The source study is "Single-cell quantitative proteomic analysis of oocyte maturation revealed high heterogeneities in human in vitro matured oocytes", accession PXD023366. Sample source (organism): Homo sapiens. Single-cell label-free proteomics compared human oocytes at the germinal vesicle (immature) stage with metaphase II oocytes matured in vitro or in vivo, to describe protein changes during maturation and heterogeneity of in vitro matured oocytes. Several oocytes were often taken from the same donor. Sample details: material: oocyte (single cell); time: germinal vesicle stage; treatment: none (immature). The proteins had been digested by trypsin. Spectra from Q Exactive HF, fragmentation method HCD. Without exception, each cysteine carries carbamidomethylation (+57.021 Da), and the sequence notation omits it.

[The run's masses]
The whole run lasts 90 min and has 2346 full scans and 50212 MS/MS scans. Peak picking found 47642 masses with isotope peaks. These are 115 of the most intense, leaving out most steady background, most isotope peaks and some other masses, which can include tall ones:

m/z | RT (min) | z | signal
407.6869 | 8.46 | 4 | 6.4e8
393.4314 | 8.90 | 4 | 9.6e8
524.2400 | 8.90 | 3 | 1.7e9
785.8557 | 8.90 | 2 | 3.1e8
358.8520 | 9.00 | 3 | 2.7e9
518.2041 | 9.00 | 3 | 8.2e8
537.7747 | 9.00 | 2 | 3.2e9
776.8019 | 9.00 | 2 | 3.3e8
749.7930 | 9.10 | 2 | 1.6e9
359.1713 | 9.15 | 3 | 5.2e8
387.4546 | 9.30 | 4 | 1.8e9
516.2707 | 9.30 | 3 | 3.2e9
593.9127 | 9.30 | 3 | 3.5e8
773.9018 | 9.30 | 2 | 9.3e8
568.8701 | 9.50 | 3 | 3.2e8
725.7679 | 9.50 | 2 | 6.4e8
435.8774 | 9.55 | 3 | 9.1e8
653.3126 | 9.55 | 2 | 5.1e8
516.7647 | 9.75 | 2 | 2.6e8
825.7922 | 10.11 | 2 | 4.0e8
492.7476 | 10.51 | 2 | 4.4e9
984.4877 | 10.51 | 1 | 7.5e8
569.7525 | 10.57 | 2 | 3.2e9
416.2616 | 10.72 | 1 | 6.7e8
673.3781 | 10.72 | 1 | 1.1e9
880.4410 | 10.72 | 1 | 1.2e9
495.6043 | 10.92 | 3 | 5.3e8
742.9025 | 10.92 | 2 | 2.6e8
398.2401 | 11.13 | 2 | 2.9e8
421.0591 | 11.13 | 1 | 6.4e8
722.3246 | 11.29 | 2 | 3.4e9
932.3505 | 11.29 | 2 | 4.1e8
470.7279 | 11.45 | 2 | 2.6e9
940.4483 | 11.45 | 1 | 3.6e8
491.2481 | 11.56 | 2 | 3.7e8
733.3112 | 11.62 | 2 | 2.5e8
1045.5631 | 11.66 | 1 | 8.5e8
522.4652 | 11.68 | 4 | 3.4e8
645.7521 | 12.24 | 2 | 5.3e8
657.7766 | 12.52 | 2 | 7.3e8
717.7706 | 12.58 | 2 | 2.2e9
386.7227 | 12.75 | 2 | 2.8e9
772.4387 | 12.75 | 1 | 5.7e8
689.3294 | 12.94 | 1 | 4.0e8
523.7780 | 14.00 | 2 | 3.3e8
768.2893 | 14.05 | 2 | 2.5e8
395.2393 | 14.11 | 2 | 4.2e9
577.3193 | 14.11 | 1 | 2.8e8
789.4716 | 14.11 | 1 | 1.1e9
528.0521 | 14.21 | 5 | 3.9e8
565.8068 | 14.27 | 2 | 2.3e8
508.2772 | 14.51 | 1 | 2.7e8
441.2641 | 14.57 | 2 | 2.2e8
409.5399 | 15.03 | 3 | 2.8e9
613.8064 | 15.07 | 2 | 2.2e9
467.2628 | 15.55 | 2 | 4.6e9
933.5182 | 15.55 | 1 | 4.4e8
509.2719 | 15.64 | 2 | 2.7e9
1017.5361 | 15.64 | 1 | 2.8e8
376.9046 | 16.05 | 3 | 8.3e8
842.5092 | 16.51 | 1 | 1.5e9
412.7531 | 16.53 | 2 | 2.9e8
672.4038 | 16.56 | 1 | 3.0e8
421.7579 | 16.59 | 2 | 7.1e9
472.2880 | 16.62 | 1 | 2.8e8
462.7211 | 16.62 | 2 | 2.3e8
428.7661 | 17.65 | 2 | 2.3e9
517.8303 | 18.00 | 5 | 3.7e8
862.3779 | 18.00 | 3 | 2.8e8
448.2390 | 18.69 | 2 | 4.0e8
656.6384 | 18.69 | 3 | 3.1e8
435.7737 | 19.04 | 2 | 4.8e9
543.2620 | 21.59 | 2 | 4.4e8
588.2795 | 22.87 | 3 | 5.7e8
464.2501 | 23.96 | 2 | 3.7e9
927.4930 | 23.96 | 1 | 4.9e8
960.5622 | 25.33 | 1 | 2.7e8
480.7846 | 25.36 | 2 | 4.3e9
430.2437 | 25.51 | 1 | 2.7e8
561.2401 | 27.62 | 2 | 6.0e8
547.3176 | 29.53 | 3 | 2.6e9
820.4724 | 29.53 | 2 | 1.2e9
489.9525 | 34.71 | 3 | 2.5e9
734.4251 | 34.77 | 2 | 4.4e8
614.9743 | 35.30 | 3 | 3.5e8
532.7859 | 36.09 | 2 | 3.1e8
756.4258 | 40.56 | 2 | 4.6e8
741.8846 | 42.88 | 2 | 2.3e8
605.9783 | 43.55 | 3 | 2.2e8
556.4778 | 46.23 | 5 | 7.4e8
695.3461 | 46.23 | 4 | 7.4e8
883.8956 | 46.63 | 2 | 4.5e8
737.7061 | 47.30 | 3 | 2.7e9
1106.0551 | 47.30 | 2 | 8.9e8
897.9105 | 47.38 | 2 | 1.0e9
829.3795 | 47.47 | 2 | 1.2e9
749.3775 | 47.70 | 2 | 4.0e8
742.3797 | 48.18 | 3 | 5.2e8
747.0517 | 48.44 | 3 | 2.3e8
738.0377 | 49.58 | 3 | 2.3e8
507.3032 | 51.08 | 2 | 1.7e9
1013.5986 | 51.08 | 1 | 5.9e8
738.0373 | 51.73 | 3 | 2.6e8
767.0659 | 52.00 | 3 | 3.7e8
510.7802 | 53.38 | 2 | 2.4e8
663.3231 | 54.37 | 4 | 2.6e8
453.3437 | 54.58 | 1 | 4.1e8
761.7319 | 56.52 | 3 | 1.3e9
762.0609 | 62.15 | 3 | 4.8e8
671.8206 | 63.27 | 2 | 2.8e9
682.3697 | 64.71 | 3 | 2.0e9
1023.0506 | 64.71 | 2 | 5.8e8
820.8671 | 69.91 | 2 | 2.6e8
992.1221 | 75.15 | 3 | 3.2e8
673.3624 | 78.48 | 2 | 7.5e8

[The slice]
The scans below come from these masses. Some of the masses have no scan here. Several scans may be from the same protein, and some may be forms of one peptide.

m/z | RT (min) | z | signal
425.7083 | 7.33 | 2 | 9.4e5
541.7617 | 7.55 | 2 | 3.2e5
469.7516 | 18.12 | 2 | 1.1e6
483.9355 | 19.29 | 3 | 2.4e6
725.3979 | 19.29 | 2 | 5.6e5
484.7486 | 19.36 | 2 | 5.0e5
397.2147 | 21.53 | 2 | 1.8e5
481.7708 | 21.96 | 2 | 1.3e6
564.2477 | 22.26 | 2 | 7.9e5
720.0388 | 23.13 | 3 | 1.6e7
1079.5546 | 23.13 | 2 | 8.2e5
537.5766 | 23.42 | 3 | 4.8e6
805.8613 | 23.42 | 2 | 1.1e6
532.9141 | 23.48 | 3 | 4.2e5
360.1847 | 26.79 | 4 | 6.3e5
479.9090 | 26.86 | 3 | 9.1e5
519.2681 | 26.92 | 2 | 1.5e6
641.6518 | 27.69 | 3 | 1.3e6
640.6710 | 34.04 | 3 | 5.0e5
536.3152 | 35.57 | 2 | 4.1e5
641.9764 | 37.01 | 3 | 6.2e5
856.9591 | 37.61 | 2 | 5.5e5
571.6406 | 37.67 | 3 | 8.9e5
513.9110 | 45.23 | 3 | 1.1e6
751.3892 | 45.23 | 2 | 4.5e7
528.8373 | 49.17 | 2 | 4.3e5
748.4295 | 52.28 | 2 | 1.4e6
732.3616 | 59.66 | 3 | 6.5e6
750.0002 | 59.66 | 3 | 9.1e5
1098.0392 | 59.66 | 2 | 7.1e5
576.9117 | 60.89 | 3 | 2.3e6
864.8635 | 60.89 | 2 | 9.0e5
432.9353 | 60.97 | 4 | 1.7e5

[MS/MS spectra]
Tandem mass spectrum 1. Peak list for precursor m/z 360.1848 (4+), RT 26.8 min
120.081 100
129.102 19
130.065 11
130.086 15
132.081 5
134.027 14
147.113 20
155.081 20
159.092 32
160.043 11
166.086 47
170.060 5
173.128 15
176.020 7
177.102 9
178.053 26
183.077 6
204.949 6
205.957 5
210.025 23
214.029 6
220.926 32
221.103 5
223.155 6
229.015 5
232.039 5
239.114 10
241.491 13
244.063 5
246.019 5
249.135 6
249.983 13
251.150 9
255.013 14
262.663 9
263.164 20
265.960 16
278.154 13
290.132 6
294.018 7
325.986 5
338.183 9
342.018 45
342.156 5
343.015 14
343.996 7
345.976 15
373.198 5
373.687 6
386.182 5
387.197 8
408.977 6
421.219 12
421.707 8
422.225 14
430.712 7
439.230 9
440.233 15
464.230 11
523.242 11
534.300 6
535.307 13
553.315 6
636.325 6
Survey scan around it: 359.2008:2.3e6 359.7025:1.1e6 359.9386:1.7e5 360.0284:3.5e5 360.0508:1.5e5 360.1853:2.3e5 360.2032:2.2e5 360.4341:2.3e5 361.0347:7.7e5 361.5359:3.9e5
Call: (-17.03)-QAGFHIHSLWMK [probable, 90%]
Explained peaks: 120.081 immonium F, 129.102 y1-H2O, 130.086 y1-NH3, 147.113 y1, 155.081 a2, 159.092 immonium W, 183.077 b2, 278.154 y2, 338.183 int IHS, 342.156 int GFH, 464.230 y3

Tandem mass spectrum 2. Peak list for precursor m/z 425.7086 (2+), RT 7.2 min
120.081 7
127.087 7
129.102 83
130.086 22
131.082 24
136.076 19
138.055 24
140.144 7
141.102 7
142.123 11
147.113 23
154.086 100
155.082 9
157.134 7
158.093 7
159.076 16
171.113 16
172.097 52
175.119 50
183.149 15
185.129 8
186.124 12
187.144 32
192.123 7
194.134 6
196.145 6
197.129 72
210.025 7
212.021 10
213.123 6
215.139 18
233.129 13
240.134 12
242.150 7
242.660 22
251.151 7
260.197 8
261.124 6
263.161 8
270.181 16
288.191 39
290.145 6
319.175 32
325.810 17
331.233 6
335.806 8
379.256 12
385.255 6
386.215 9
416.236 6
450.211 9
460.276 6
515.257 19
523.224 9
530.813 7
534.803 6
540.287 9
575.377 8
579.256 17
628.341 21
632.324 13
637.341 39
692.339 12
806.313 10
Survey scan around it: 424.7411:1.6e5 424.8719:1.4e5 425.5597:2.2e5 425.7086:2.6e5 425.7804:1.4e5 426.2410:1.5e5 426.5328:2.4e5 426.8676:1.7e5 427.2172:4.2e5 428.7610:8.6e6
Call: SALEQM(+15.99)R [possible, 60%]; else something unlisted [possible, 40%]
Explained peaks: 131.082 a2, 158.093 y1-NH3, 159.076 b2, 175.119 y1, 386.215 y3-CH4SO, 450.211 y3, 515.257 y4-CH4SO, 579.256 y4, 628.341 y5-CH4SO, 692.339 y5

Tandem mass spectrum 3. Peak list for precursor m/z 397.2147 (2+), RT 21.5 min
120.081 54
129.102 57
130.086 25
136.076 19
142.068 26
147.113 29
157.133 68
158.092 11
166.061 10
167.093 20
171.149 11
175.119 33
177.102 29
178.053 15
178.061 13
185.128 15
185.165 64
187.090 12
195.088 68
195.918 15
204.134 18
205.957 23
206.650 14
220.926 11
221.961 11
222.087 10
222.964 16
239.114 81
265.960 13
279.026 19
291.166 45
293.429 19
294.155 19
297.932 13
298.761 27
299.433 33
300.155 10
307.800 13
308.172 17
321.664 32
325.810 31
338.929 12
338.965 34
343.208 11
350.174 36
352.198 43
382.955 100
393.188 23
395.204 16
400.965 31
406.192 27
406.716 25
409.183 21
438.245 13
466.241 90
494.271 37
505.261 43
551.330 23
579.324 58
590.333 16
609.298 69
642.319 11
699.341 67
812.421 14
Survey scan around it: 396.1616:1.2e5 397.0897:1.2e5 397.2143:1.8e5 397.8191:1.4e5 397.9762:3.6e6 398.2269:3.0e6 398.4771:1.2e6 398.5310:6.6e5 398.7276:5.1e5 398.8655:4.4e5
Call: AIDVGYR [unlikely, 35%]; else something unlisted [likely, 65%]
Explained peaks: 136.076 immonium Y, 157.133 a2, 158.092 y1-NH3, 175.119 y1, 185.128 b2, 300.155 b3, 395.204 y3, 494.271 y4, 609.298 y5

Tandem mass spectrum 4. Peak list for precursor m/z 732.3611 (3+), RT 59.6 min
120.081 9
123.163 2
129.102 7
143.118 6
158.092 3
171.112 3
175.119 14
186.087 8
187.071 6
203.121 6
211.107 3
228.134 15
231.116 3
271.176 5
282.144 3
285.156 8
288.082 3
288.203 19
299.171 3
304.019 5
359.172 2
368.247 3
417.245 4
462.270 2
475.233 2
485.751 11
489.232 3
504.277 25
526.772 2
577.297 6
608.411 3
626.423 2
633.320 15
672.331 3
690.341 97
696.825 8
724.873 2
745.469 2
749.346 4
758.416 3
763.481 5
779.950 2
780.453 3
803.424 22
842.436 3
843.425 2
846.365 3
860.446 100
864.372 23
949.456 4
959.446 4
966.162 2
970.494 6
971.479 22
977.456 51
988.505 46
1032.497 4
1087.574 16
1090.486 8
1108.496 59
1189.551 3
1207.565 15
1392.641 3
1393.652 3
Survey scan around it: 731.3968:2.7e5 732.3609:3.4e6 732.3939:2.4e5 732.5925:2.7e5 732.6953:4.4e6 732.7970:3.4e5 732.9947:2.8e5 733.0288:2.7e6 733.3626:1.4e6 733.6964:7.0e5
Call: KSVFDGDDLMVQGLGESELR [confident, 99%]
Explained peaks: 120.081 immonium F, 143.118 int GL-CO, 158.092 y1-NH3, 171.112 int GL, 175.119 y1, 186.087 int QG, 187.071 int GE, 203.121 int MV-CO, 228.134 int VQ, 231.116 int MV, 271.176 y2-NH3, 285.156 int VQG, 288.082 int DGD, 288.203 y2, 299.171 int QGL, 359.172 int MVQ, 417.245 y3, 462.270 b4, 485.751 y9-H2O^2, 489.232 b9^2, 504.277 y4, 577.297 b5, 633.320 y5, 672.331 y6-H2O, 690.341 y6, 696.825 b13^2, 749.346 b7, 803.424 y7, 842.436 y8-H2O, 843.425 y8-NH3, 846.365 b8-H2O, 860.446 y8, 864.372 b8, 949.456 a9, 959.446 b9-H2O, 970.494 y9-H2O, 971.479 y9-NH3, 977.456 b9, 988.505 y9, 1087.574 y10, 1090.486 b10-H2O, 1108.496 b10, 1189.551 b11-H2O, 1207.565 b11, 1392.641 b13, 1393.652 b13 iso1

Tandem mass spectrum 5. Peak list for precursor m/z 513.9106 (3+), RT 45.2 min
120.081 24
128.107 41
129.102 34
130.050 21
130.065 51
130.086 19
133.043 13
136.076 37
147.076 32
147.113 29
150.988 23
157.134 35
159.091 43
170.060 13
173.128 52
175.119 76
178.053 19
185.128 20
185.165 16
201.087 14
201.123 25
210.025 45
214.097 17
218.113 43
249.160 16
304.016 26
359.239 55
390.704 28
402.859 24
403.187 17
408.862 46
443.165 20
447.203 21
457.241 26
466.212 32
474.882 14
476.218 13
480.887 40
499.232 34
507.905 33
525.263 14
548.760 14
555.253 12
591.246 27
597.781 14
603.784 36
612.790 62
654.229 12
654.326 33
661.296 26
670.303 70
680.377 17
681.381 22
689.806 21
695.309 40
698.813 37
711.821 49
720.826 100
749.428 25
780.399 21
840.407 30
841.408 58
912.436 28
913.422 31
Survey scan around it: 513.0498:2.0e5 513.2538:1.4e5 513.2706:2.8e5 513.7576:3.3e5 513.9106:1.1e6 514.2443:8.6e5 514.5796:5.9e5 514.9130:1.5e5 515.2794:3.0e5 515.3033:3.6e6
Call: VTDQGVMPLSDALR with a calcium ion in place of two protons (+37.947 Da) (unlocalised) [possible, 40%]; else something unlisted [possible, 60%]
Explained peaks: 173.128 a2, 175.119 y1, 201.123 b2, 359.239 y3, 408.862 y11^3, 447.203 y12^3, 480.887 y13^3, 507.905 precursor-H2O^3, 548.760 y10^2, 603.784 y11-H2O^2, 612.790 y11^2, 661.296 y12-H2O^2, 670.303 y12^2, 695.309 y6-NH3, 711.821 y13-H2O^2, 720.826 y13^2

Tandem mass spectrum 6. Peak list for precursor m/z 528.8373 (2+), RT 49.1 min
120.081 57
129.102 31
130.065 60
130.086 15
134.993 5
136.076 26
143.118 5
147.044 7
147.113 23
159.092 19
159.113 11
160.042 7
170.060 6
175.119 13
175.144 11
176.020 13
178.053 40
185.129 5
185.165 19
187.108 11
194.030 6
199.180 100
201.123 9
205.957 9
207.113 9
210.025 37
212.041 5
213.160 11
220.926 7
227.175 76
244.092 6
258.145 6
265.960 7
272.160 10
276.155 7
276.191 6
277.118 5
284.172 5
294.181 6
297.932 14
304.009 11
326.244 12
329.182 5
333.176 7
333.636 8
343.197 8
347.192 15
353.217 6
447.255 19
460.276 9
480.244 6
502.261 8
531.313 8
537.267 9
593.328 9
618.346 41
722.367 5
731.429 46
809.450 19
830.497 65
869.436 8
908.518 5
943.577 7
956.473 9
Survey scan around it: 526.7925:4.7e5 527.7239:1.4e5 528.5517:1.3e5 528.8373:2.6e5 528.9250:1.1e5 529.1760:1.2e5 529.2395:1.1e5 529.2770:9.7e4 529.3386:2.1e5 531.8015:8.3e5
Call: LLVLSALAEK [confident, 99%]
Explained peaks: 129.102 y1-H2O, 130.086 y1-NH3, 147.113 y1, 185.129 int AL, 185.165 int LV-CO, 199.180 a2, 201.123 int LS, 213.160 int LV, 227.175 b2, 258.145 y2-H2O, 272.160 int LSA, 276.155 y2, 326.244 b3, 329.182 y3-H2O, 343.197 int SALA, 347.192 y3, 460.276 y4, 531.313 y5, 618.346 y6, 731.429 y7, 830.497 y8, 943.577 y9
Probably co-isolated: VSFELFADK [z=2] - 187.108 b2, 333.176 y3, 480.244 y4, 593.328 y5, 722.367 y6, 869.436 y7, 956.473 y8

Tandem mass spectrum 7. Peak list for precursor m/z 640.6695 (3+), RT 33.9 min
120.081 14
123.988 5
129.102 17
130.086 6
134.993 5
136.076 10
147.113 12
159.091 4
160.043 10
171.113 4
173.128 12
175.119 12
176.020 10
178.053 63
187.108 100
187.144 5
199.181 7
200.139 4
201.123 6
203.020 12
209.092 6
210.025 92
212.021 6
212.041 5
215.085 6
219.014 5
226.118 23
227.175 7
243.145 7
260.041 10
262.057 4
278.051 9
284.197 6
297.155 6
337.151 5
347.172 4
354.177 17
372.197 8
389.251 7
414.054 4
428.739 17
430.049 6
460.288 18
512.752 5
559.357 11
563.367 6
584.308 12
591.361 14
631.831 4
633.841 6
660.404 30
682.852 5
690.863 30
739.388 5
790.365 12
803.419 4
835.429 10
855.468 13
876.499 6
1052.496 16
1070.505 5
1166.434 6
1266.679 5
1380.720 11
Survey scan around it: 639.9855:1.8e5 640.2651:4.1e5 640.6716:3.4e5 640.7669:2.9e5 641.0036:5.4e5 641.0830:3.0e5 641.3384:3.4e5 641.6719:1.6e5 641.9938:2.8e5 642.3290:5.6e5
Call: IGLLGHPPHMNVNPQQPA [confident, 99%]
Explained peaks: 171.113 b2, 187.108 y2, 284.197 b3, 297.155 y3-H2O, 354.177 int PQQ, 563.367 a6, 584.308 b11^2, 591.361 b6, 633.841 b12^2, 690.863 b13^2, 739.388 b14^2, 803.419 b15^2, 1266.679 b12, 1380.720 b13

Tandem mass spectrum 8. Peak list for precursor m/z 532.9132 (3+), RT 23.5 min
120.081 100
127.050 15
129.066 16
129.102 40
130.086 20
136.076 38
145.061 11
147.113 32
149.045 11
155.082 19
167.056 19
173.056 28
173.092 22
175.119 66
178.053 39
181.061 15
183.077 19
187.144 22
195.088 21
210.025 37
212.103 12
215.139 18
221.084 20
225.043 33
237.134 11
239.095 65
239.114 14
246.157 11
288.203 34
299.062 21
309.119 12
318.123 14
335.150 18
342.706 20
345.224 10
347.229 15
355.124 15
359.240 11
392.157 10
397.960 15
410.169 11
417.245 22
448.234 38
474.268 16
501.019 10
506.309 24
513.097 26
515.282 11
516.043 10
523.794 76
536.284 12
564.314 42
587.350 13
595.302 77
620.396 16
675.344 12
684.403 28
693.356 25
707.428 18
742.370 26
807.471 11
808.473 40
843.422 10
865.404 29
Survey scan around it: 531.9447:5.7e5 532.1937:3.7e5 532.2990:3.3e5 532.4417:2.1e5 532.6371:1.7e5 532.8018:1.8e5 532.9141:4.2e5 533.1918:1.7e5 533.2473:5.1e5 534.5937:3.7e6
Call: GHTQDTNTFFLCR [confident, 99%]
Explained peaks: 120.081 immonium F, 175.119 y1, 195.088 b2, 318.123 y2-NH3, 335.150 y2, 448.234 y3, 595.302 y4, 742.370 y5, 843.422 y6

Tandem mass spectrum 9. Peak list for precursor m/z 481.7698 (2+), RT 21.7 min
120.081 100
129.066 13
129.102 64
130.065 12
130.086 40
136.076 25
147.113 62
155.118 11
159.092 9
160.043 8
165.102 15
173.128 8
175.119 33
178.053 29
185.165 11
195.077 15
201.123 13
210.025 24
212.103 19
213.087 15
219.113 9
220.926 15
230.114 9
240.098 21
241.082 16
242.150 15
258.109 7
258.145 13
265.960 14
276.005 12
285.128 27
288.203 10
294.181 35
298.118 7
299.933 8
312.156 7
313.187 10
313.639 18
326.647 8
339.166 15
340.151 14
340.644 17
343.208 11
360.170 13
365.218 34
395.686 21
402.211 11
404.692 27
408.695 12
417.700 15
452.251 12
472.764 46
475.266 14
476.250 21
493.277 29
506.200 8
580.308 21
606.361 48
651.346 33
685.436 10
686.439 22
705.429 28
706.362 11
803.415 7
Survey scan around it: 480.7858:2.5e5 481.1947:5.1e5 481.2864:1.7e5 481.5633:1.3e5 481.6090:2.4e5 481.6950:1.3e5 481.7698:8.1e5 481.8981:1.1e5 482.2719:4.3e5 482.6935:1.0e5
Call: QEVLQAFK [confident, 99%]
Explained peaks: 120.081 immonium F, 129.102 y1-H2O, 130.086 y1-NH3, 147.113 y1, 219.113 int AF, 230.114 a2, 240.098 b2-H2O, 241.082 b2-NH3, 242.150 int LQ, 258.109 b2, 294.181 y2, 313.187 int LQA, 339.166 b3-H2O, 340.151 b3-NH3, 365.218 y3, 452.251 b4-H2O, 472.764 precursor-H2O^2, 475.266 y4-H2O, 476.250 y4-NH3, 493.277 y4, 580.308 b5-H2O, 606.361 y5, 651.346 b6-H2O, 705.429 y6

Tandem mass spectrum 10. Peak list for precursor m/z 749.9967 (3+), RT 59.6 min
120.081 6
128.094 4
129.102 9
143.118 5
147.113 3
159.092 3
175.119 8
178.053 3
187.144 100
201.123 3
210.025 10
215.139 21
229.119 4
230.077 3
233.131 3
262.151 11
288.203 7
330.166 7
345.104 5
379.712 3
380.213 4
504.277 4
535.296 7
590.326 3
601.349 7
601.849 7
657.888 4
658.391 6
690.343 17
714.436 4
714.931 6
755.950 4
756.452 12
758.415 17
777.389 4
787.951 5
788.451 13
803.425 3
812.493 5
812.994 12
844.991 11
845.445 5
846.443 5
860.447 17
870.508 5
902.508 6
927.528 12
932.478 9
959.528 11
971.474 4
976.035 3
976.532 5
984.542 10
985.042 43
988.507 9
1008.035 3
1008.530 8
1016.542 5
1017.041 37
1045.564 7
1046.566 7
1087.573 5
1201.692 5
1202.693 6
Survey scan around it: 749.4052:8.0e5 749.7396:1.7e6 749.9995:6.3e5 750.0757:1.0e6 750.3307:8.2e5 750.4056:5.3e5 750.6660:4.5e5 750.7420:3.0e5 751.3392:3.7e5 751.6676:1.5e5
Call: KSVFDGDDLMVQGLGESELR and an iron(III) ion in place of three protons (+52.911 Da), position not fixed by the fragments [possible, 40%]; else something unlisted [possible, 60%]
Explained peaks: 120.081 immonium F, 175.119 y1, 288.203 y2, 504.277 y4, 690.343 y6, 803.425 y7, 860.447 y8, 971.474 y9-NH3, 988.507 y9, 1087.573 y10

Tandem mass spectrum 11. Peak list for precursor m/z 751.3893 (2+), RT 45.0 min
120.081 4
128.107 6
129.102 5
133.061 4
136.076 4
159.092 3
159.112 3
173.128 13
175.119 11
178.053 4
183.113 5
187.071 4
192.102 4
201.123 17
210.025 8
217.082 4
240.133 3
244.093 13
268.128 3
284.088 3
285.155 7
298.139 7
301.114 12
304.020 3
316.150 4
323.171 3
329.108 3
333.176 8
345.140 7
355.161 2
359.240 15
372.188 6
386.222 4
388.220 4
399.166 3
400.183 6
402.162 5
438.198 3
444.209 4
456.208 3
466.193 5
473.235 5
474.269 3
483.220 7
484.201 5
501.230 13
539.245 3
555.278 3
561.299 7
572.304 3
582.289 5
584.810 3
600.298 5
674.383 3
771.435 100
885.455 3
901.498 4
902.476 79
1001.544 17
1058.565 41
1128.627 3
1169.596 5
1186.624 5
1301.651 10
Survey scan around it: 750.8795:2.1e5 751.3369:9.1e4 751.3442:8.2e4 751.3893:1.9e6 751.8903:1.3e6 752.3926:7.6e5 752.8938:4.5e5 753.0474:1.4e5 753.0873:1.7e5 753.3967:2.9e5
Call: VTDQGVMPLSDALR [confident, 99%]
Explained peaks: 173.128 a2, 175.119 y1, 183.113 b2-H2O, 187.071 int DA, 201.123 b2, 217.082 int TD, 244.093 int DQ, 285.155 int QGV, 298.139 b3-H2O, 301.114 int DQG, 316.150 b3, 345.140 int TDQ, 359.240 y3, 386.222 y7^2, 400.183 int DQGV, 402.162 int TDQG, 444.209 b4, 473.235 a5, 474.269 y4, 483.220 b5-H2O, 484.201 b5-NH3, 501.230 b5, 561.299 y5, 572.304 a6, 582.289 b6-H2O, 584.810 y11-H2O^2, 600.298 b6, 674.383 y6, 771.435 y7, 885.455 y8-NH3, 902.476 y8, 1001.544 y9, 1058.565 y10, 1169.596 y11-NH3, 1186.624 y11, 1301.651 y12

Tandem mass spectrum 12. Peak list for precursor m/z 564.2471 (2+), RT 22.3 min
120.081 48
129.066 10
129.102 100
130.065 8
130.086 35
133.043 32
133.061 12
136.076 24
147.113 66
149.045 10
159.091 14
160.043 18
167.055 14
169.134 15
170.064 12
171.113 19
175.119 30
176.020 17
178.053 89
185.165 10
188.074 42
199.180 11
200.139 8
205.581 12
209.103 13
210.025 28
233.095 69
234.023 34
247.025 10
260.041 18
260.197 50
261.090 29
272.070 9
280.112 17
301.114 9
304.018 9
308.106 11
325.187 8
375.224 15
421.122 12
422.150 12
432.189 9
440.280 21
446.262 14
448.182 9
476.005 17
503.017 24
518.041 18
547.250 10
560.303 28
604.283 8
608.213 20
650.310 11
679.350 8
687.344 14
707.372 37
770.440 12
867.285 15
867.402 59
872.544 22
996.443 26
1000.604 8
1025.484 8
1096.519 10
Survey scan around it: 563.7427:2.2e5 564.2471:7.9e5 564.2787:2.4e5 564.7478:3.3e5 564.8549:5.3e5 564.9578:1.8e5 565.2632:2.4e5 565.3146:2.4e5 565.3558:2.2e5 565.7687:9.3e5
Call: MECFNADLK [confident, 99%]
Explained peaks: 120.081 immonium F, 129.102 y1-H2O, 130.086 y1-NH3, 133.043 immonium C(cam), 147.113 y1, 233.095 a2, 260.197 y2, 261.090 b2, 301.114 int NAD, 375.224 y3, 421.122 b3, 422.150 int CFN, 446.262 y4, 448.182 int FNAD, 560.303 y5, 707.372 y6, 867.402 y7, 996.443 y8

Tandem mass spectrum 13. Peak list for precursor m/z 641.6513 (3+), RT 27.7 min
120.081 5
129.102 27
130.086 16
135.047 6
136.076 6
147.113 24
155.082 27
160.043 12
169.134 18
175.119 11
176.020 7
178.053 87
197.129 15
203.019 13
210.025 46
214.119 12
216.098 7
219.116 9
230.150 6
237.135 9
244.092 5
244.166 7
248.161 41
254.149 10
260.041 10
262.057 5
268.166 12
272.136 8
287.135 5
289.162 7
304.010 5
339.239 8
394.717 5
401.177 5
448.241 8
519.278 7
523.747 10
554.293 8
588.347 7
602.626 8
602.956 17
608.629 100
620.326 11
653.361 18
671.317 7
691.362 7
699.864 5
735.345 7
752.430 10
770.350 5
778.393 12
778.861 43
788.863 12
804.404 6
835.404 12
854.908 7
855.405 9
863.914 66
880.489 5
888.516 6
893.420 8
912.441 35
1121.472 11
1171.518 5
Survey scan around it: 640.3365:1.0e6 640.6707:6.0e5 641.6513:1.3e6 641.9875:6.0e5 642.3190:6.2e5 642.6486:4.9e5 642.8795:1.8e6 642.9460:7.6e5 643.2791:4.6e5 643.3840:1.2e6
Call: VPGISQAVQQDSATAAETK and a sodium ion in place of a proton (+21.982 Da), position not fixed by the fragments [probable, 90%]
Explained peaks: 129.102 y1-H2O, 130.086 y1-NH3, 147.113 y1, 155.082 int PG, 169.134 a2, 197.129 b2, 216.098 int SQ, 230.150 y2-H2O, 248.161 y2, 254.149 b3, 268.166 int PGI, 287.135 int SQA, 448.241 y4, 519.278 y5, 554.293 int PGISQA, 608.629 y18^3, 620.326 y6, 653.361 b7, 671.317 y13^2, 691.362 y7, 735.345 y14^2, 752.430 b8, 770.350 y15-NH3^2, 778.393 y8, 778.861 y15^2, 835.404 y16^2, 854.908 y17-H2O^2, 855.405 y17-NH3^2, 863.914 y17^2, 880.489 b9, 912.441 y18^2, 1171.518 y11

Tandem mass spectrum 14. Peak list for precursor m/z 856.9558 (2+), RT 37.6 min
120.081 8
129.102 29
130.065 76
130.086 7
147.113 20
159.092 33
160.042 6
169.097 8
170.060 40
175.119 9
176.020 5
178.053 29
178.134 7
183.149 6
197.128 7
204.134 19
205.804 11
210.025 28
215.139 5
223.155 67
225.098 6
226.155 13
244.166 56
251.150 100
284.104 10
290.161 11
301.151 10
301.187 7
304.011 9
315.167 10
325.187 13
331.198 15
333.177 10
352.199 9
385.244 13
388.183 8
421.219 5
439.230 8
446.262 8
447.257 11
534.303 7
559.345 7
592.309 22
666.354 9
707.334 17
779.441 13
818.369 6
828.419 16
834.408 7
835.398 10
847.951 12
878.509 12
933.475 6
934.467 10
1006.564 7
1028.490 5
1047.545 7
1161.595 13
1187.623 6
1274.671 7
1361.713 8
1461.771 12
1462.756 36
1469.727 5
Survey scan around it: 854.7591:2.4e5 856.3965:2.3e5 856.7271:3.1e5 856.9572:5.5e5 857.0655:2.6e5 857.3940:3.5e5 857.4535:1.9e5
Call: HLTSLNLVQN(+0.98)NFSPK [confident, 98%]
Explained peaks: 120.081 immonium F, 129.102 y1-H2O, 130.086 y1-NH3, 147.113 y1, 197.128 int LT-H2O, 215.139 int LT, 223.155 a2, 226.155 y2-H2O, 244.166 y2, 251.150 b2, 315.167 int SLN, 331.198 y3, 352.199 b3, 421.219 b4-H2O, 439.230 b4, 534.303 b5-H2O, 592.309 y5, 666.354 b6, 707.334 y6, 779.441 b7, 818.369 y7-NH3, 835.398 y7, 847.951 precursor-H2O^2, 878.509 b8, 934.467 y8, 1006.564 b9, 1047.545 y9, 1161.595 y10, 1274.671 y11, 1361.713 y12, 1462.756 y13, 1469.727 b13

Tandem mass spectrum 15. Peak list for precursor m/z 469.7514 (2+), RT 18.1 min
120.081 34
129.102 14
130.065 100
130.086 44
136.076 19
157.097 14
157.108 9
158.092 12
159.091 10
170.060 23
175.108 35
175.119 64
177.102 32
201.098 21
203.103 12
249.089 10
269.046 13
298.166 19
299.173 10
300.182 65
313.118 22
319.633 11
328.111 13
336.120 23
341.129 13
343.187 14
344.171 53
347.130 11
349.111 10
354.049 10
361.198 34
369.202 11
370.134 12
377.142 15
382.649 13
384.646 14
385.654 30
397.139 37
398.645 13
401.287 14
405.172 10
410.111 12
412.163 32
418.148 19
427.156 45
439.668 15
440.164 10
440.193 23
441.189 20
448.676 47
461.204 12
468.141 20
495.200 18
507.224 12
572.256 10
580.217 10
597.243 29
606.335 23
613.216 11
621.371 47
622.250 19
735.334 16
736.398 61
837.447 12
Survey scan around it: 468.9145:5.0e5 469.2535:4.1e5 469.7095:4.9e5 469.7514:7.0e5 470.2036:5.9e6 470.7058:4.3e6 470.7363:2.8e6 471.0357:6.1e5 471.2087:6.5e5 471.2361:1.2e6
Call: TTDGYLLR [confident, 99%]
Explained peaks: 136.076 immonium Y, 157.108 y1-H2O, 158.092 y1-NH3, 175.108 a2, 175.119 y1, 203.103 b2, 401.287 y3, 621.371 y5, 736.398 y6, 837.447 y7

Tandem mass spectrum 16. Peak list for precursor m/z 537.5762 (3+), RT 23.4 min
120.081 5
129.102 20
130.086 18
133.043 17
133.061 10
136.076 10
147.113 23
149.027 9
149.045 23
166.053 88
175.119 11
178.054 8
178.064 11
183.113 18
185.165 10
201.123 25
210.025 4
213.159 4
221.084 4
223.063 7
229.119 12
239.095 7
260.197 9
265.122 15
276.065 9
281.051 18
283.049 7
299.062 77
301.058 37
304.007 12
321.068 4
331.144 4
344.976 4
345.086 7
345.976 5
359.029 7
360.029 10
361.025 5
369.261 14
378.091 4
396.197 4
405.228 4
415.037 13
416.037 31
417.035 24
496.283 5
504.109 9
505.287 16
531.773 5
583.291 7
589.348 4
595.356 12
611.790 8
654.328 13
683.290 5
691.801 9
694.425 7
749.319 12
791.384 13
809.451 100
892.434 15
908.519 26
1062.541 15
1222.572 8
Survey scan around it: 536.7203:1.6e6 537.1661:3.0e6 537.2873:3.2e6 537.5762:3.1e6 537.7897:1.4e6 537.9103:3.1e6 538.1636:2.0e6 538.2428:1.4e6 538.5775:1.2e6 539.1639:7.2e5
Call: LDCCGLTHACYLK [confident, 99%]
Explained peaks: 129.102 y1-H2O, 130.086 y1-NH3, 133.043 immonium C(cam), 136.076 immonium Y, 147.113 y1, 201.123 a2, 229.119 b2, 260.197 y2, 331.144 int CGL, 378.091 int CCG, 396.197 y6^2, 531.773 y9^2, 583.291 y4, 611.790 y10^2, 654.328 y5, 683.290 y11-NH3^2, 691.801 y11^2, 749.319 y12^2, 791.384 y6, 892.434 y7, 1062.541 y9, 1222.572 y10

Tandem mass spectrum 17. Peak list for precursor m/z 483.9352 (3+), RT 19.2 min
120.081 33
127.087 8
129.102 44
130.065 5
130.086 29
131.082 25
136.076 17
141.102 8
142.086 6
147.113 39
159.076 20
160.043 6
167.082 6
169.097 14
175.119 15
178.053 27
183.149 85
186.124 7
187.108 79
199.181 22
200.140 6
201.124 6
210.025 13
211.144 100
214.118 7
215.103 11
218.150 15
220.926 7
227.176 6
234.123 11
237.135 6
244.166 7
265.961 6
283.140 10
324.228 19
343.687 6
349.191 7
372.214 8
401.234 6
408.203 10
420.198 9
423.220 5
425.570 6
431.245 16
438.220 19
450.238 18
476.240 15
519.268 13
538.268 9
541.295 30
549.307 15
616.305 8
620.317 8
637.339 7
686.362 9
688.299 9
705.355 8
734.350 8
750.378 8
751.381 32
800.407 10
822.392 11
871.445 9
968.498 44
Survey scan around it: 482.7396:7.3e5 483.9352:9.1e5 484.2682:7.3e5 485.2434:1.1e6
Call: ASPLLPANHVTMAK [confident, 99%]
Explained peaks: 129.102 y1-H2O, 130.086 y1-NH3, 131.082 a2, 147.113 y1, 159.076 b2, 200.140 y2-H2O, 201.124 y2-NH3, 218.150 y2, 283.140 int PAN, 324.228 int PLL, 343.687 y6^2, 349.191 y3, 420.198 int PANH, 431.245 y12^3, 450.238 y4, 476.240 y9-NH3^2, 519.268 int PANHV, 541.295 y10^2, 549.307 y5, 620.317 int PANHVT, 686.362 y6, 800.407 y7, 871.445 y8, 968.498 y9

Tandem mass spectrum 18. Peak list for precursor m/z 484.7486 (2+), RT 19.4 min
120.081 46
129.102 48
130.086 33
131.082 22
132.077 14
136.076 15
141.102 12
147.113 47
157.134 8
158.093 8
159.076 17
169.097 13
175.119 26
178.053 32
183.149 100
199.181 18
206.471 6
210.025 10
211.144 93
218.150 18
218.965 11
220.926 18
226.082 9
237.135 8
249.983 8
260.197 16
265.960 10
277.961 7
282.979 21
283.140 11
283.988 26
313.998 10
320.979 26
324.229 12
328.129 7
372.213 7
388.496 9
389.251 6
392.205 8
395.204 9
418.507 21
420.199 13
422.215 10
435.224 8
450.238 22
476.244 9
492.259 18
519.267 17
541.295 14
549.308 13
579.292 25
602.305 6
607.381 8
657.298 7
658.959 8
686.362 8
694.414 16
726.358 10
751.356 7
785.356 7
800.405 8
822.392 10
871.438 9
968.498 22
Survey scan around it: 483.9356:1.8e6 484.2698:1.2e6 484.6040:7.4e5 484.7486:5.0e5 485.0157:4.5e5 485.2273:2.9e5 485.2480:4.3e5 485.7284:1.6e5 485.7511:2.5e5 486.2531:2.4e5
Against scan 17, the neutral mass is about 481.30 Da lighter. Recurring here: scan 17's y1, y2, y4, y5, y6, y7 and y8.
Call: PANHVTMAK [probable, 90%]
Explained peaks: 129.102 y1-H2O, 130.086 y1-NH3, 141.102 a2, 147.113 y1, 169.097 b2, 218.150 y2, 283.140 b3, 392.205 a4, 420.199 b4, 422.215 int ANHV, 450.238 y4, 476.244 precursor-NH3^2, 519.267 b5, 549.308 y5, 602.305 b6-H2O, 686.362 y6, 751.356 b7, 800.405 y7, 822.392 b8, 871.438 y8, 968.498 precursor

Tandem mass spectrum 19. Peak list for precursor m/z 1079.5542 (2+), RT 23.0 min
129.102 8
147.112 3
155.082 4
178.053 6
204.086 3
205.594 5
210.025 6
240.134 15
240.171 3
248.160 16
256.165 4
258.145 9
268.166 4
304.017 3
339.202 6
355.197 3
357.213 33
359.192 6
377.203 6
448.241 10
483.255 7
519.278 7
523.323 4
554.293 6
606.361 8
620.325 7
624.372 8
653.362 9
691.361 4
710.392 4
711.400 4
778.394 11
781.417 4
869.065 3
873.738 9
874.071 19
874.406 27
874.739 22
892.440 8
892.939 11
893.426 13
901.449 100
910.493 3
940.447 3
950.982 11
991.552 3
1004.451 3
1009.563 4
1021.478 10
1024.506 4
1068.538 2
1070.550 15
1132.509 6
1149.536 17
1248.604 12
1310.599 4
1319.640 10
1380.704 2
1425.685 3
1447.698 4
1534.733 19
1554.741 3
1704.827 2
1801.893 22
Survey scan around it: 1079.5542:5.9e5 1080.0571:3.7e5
Against scan 13, this peptide measures about 235.16 Da heavier. Shared peaks include that scan's y1, y2, y4, y5, y6, y7 and y8.
Call: EKVPGISQAVQQDSATAAETK [confident, 99%]
Explained peaks: 129.102 y1-H2O, 147.112 y1, 155.082 int PG, 240.134 b2-H2O, 248.160 y2, 258.145 b2, 268.166 int PGI, 339.202 b3-H2O, 355.197 int PGIS, 357.213 b3, 359.192 y3-H2O, 377.203 y3, 448.241 y4, 483.255 int PGISQ, 519.278 y5, 554.293 int PGISQA, 606.361 b6-H2O, 620.325 y6, 624.372 b6, 691.361 y7, 711.400 b7, 778.394 y8, 892.440 y18-H2O^2, 892.939 y18-NH3^2, 893.426 y9, 901.449 y18^2, 910.493 b9, 950.982 y19^2, 991.552 b10-H2O, 1004.451 y10-NH3, 1009.563 b10, 1021.478 y10, 1070.550 precursor-H2O^2, 1132.509 y11-NH3, 1149.536 y11, 1248.604 y12, 1319.640 y13, 1380.704 b13, 1447.698 y14, 1534.733 y15, 1704.827 y17, 1801.893 y18

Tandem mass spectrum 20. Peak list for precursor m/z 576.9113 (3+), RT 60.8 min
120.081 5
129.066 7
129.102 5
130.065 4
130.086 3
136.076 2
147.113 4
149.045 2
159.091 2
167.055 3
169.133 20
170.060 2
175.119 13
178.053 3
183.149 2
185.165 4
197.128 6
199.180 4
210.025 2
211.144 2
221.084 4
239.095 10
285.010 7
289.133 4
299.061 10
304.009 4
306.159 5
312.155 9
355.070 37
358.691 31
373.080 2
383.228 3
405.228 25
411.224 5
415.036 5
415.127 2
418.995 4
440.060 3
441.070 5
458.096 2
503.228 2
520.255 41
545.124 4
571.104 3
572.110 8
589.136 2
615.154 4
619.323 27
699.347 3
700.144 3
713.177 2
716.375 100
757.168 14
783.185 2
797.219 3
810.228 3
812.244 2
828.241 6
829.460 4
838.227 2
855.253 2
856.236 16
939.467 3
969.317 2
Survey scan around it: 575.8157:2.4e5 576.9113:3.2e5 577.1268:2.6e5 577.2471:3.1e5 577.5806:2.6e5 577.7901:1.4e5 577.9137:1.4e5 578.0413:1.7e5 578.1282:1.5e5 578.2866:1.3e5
Call: GAEEMETVIPVDVMR, carrying an iron(III) ion in place of three protons (+52.911 Da) at an undetermined site [probable, 90%]
Explained peaks: 129.066 b2, 169.133 int PV-CO, 175.119 y1, 183.149 int IP-CO, 197.128 int PV, 211.144 int IP, 289.133 y2-NH3, 306.159 y2, 312.155 int PVD, 358.691 y6^2, 405.228 y3, 411.224 int PVDV, 440.060 b4, 503.228 y4-NH3, 520.255 y4, 571.104 b5, 619.323 y5, 699.347 y6-NH3, 700.144 b6, 716.375 y6, 783.185 b7-H2O, 829.460 y7

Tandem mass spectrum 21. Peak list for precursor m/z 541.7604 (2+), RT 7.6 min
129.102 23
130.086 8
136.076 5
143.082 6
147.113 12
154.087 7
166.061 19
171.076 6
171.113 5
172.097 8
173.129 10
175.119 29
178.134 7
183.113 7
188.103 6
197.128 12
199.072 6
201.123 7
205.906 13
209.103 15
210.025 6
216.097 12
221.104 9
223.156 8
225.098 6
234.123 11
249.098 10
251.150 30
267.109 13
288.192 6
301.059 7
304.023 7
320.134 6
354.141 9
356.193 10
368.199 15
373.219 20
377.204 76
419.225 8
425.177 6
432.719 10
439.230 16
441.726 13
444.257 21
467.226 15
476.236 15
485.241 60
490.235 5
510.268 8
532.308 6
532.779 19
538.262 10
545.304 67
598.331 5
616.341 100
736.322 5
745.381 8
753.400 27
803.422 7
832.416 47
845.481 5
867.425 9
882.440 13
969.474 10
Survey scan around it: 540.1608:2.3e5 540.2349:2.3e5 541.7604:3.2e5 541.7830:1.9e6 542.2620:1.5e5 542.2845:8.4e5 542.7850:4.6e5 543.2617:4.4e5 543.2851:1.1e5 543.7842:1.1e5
Call: NTSTM(+15.99)IGAGSK [probable, 90%]
Explained peaks: 129.102 y1-H2O, 130.086 y1-NH3, 147.113 y1, 188.103 a2, 199.072 b2-NH3, 216.097 b2, 419.225 y5, 532.308 y6, 803.422 y9-CH4SO, 867.425 y9

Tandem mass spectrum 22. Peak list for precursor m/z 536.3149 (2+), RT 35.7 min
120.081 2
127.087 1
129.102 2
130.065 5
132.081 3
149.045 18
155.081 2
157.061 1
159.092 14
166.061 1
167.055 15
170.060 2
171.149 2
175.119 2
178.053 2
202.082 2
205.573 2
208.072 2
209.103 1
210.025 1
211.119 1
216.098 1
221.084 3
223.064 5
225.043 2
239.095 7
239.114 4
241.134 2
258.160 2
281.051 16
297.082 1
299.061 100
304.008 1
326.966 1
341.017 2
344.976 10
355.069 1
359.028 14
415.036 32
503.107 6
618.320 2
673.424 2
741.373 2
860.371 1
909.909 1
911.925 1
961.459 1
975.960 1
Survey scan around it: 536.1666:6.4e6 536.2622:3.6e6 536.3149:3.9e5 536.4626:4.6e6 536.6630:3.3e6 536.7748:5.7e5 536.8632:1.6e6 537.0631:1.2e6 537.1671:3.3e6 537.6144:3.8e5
Call: GPMILLQATK [possible, 60%]; else something unlisted [possible, 40%]
Explained peaks: 127.087 a2, 129.102 y1-H2O, 155.081 b2, 673.424 y6

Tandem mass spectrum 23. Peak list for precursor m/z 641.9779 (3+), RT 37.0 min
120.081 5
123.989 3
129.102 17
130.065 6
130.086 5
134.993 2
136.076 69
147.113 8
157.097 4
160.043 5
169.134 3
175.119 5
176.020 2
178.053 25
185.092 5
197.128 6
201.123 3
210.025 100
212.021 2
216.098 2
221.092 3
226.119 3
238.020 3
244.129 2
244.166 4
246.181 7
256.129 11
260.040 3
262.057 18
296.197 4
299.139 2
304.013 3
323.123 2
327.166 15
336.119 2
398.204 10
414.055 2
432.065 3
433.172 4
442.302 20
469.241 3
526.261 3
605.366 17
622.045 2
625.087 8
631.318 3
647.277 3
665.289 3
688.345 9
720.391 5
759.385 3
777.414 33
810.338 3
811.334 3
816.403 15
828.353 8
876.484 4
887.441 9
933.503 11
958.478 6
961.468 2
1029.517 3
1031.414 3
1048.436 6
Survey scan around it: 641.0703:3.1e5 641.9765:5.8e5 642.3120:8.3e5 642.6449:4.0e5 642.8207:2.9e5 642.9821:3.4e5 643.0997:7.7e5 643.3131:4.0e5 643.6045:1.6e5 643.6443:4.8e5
Call: DKNYGSYYGVGDYPVVK [confident, 99%]
Explained peaks: 129.102 y1-H2O, 130.086 y1-NH3, 136.076 immonium Y, 147.113 y1, 226.119 b2-H2O, 244.129 b2, 246.181 y2, 296.197 int PVV, 336.119 int GDY, 433.172 int GDYP, 442.302 y4, 605.366 y5, 647.277 b6-H2O, 665.289 b6, 720.391 y6, 777.414 y7, 810.338 b7-H2O, 828.353 b7, 876.484 y8, 933.503 y9, 1031.414 b9-NH3, 1048.436 b9

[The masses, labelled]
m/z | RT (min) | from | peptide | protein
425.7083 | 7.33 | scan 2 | SALEQM(+15.99)R (uncertain) | DYNC1H1, if the peptide is right
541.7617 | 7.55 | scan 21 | NTSTM(+15.99)IGAGSK | PAK1
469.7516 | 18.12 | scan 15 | TTDGYLLR | RPS3A
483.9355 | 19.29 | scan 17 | ASPLLPANHVTMAK | IARS2
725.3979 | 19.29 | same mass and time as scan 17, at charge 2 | ASPLLPANHVTMAK | IARS2
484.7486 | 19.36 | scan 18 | PANHVTMAK | IARS2
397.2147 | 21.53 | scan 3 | AIDVGYR (only a guess) | AKR1B1, if the peptide is right
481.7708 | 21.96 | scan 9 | QEVLQAFK | ITPR1
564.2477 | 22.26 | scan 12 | MECFNADLK | SNX30
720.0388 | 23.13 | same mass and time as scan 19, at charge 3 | EKVPGISQAVQQDSATAAETK | NLRP5
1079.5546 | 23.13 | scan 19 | EKVPGISQAVQQDSATAAETK | NLRP5
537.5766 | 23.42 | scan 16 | LDCCGLTHACYLK | NLRP5
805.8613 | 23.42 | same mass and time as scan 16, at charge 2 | LDCCGLTHACYLK | NLRP5
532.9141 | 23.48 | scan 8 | GHTQDTNTFFLCR | FLAD1
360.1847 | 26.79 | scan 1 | (-17.03)-QAGFHIHSLWMK | NLRP5
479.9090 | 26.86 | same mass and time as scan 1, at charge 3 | (-17.03)-QAGFHIHSLWMK | NLRP5
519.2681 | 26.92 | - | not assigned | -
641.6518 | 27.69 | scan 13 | VPGISQAVQQDSATAAETK with a sodium ion in place of a proton (+21.982 Da); the site is not settled | NLRP5
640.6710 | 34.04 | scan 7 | IGLLGHPPHMNVNPQQPA | ITPR1
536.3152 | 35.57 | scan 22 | GPMILLQATK (uncertain) | ZP4, if the peptide is right
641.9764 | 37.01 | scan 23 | DKNYGSYYGVGDYPVVK | ZP4
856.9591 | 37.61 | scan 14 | HLTSLNLVQN(+0.98)NFSPK | NLRP5
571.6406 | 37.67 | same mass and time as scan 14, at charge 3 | HLTSLNLVQN(+0.98)NFSPK | NLRP5
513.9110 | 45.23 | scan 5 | VTDQGVMPLSDALR and a calcium ion in place of two protons (+37.947 Da), position not fixed by the fragments (only a guess) | NLRP5, if the peptide is right
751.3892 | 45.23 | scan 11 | VTDQGVMPLSDALR | NLRP5
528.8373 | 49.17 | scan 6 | LLVLSALAEK | TARBP1
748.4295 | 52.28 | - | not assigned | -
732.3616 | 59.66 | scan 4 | KSVFDGDDLMVQGLGESELR | NLRP5
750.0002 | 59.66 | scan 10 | KSVFDGDDLMVQGLGESELR and an iron(III) ion in place of three protons (+52.911 Da), position not fixed by the fragments (only a guess) | NLRP5, if the peptide is right
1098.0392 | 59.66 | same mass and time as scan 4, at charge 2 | KSVFDGDDLMVQGLGESELR | NLRP5
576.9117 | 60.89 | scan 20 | GAEEMETVIPVDVMR, carrying an iron(III) ion in place of three protons (+52.911 Da) at an undetermined site | PARK7
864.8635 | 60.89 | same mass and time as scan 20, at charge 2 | GAEEMETVIPVDVMR and an iron(III) ion in place of three protons (+52.911 Da), position not fixed by the fragments | PARK7
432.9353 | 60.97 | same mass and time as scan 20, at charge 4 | GAEEMETVIPVDVMR with an iron(III) ion in place of three protons (+52.911 Da) (unlocalised) | PARK7

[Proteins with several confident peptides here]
- Scans 1, 4, 11, 13, 14, 16 and 19: 7 peptides of NACHT, LRR and PYD domains-containing protein 5 (NLRP5, P59047). These scans cover residues 166-186, 543-562, 623-634, 873-885, 906-919 and 1123-1137 of its 1200 residues. Scans 5 and 10 may belong here too.
- Scans 7 and 9: 2 peptides of Inositol 1,4,5-trisphosphate-gated calcium channel ITPR1 (ITPR1, Q14643). These scans cover residues 1101-1108 and 2741-2758 of its 2758 residues.
- Scans 17 and 18: 2 peptides of Isoleucine--tRNA ligase, mitochondrial (IARS2, Q9NSE4). These scans cover residues 373-386 of its 1012 residues.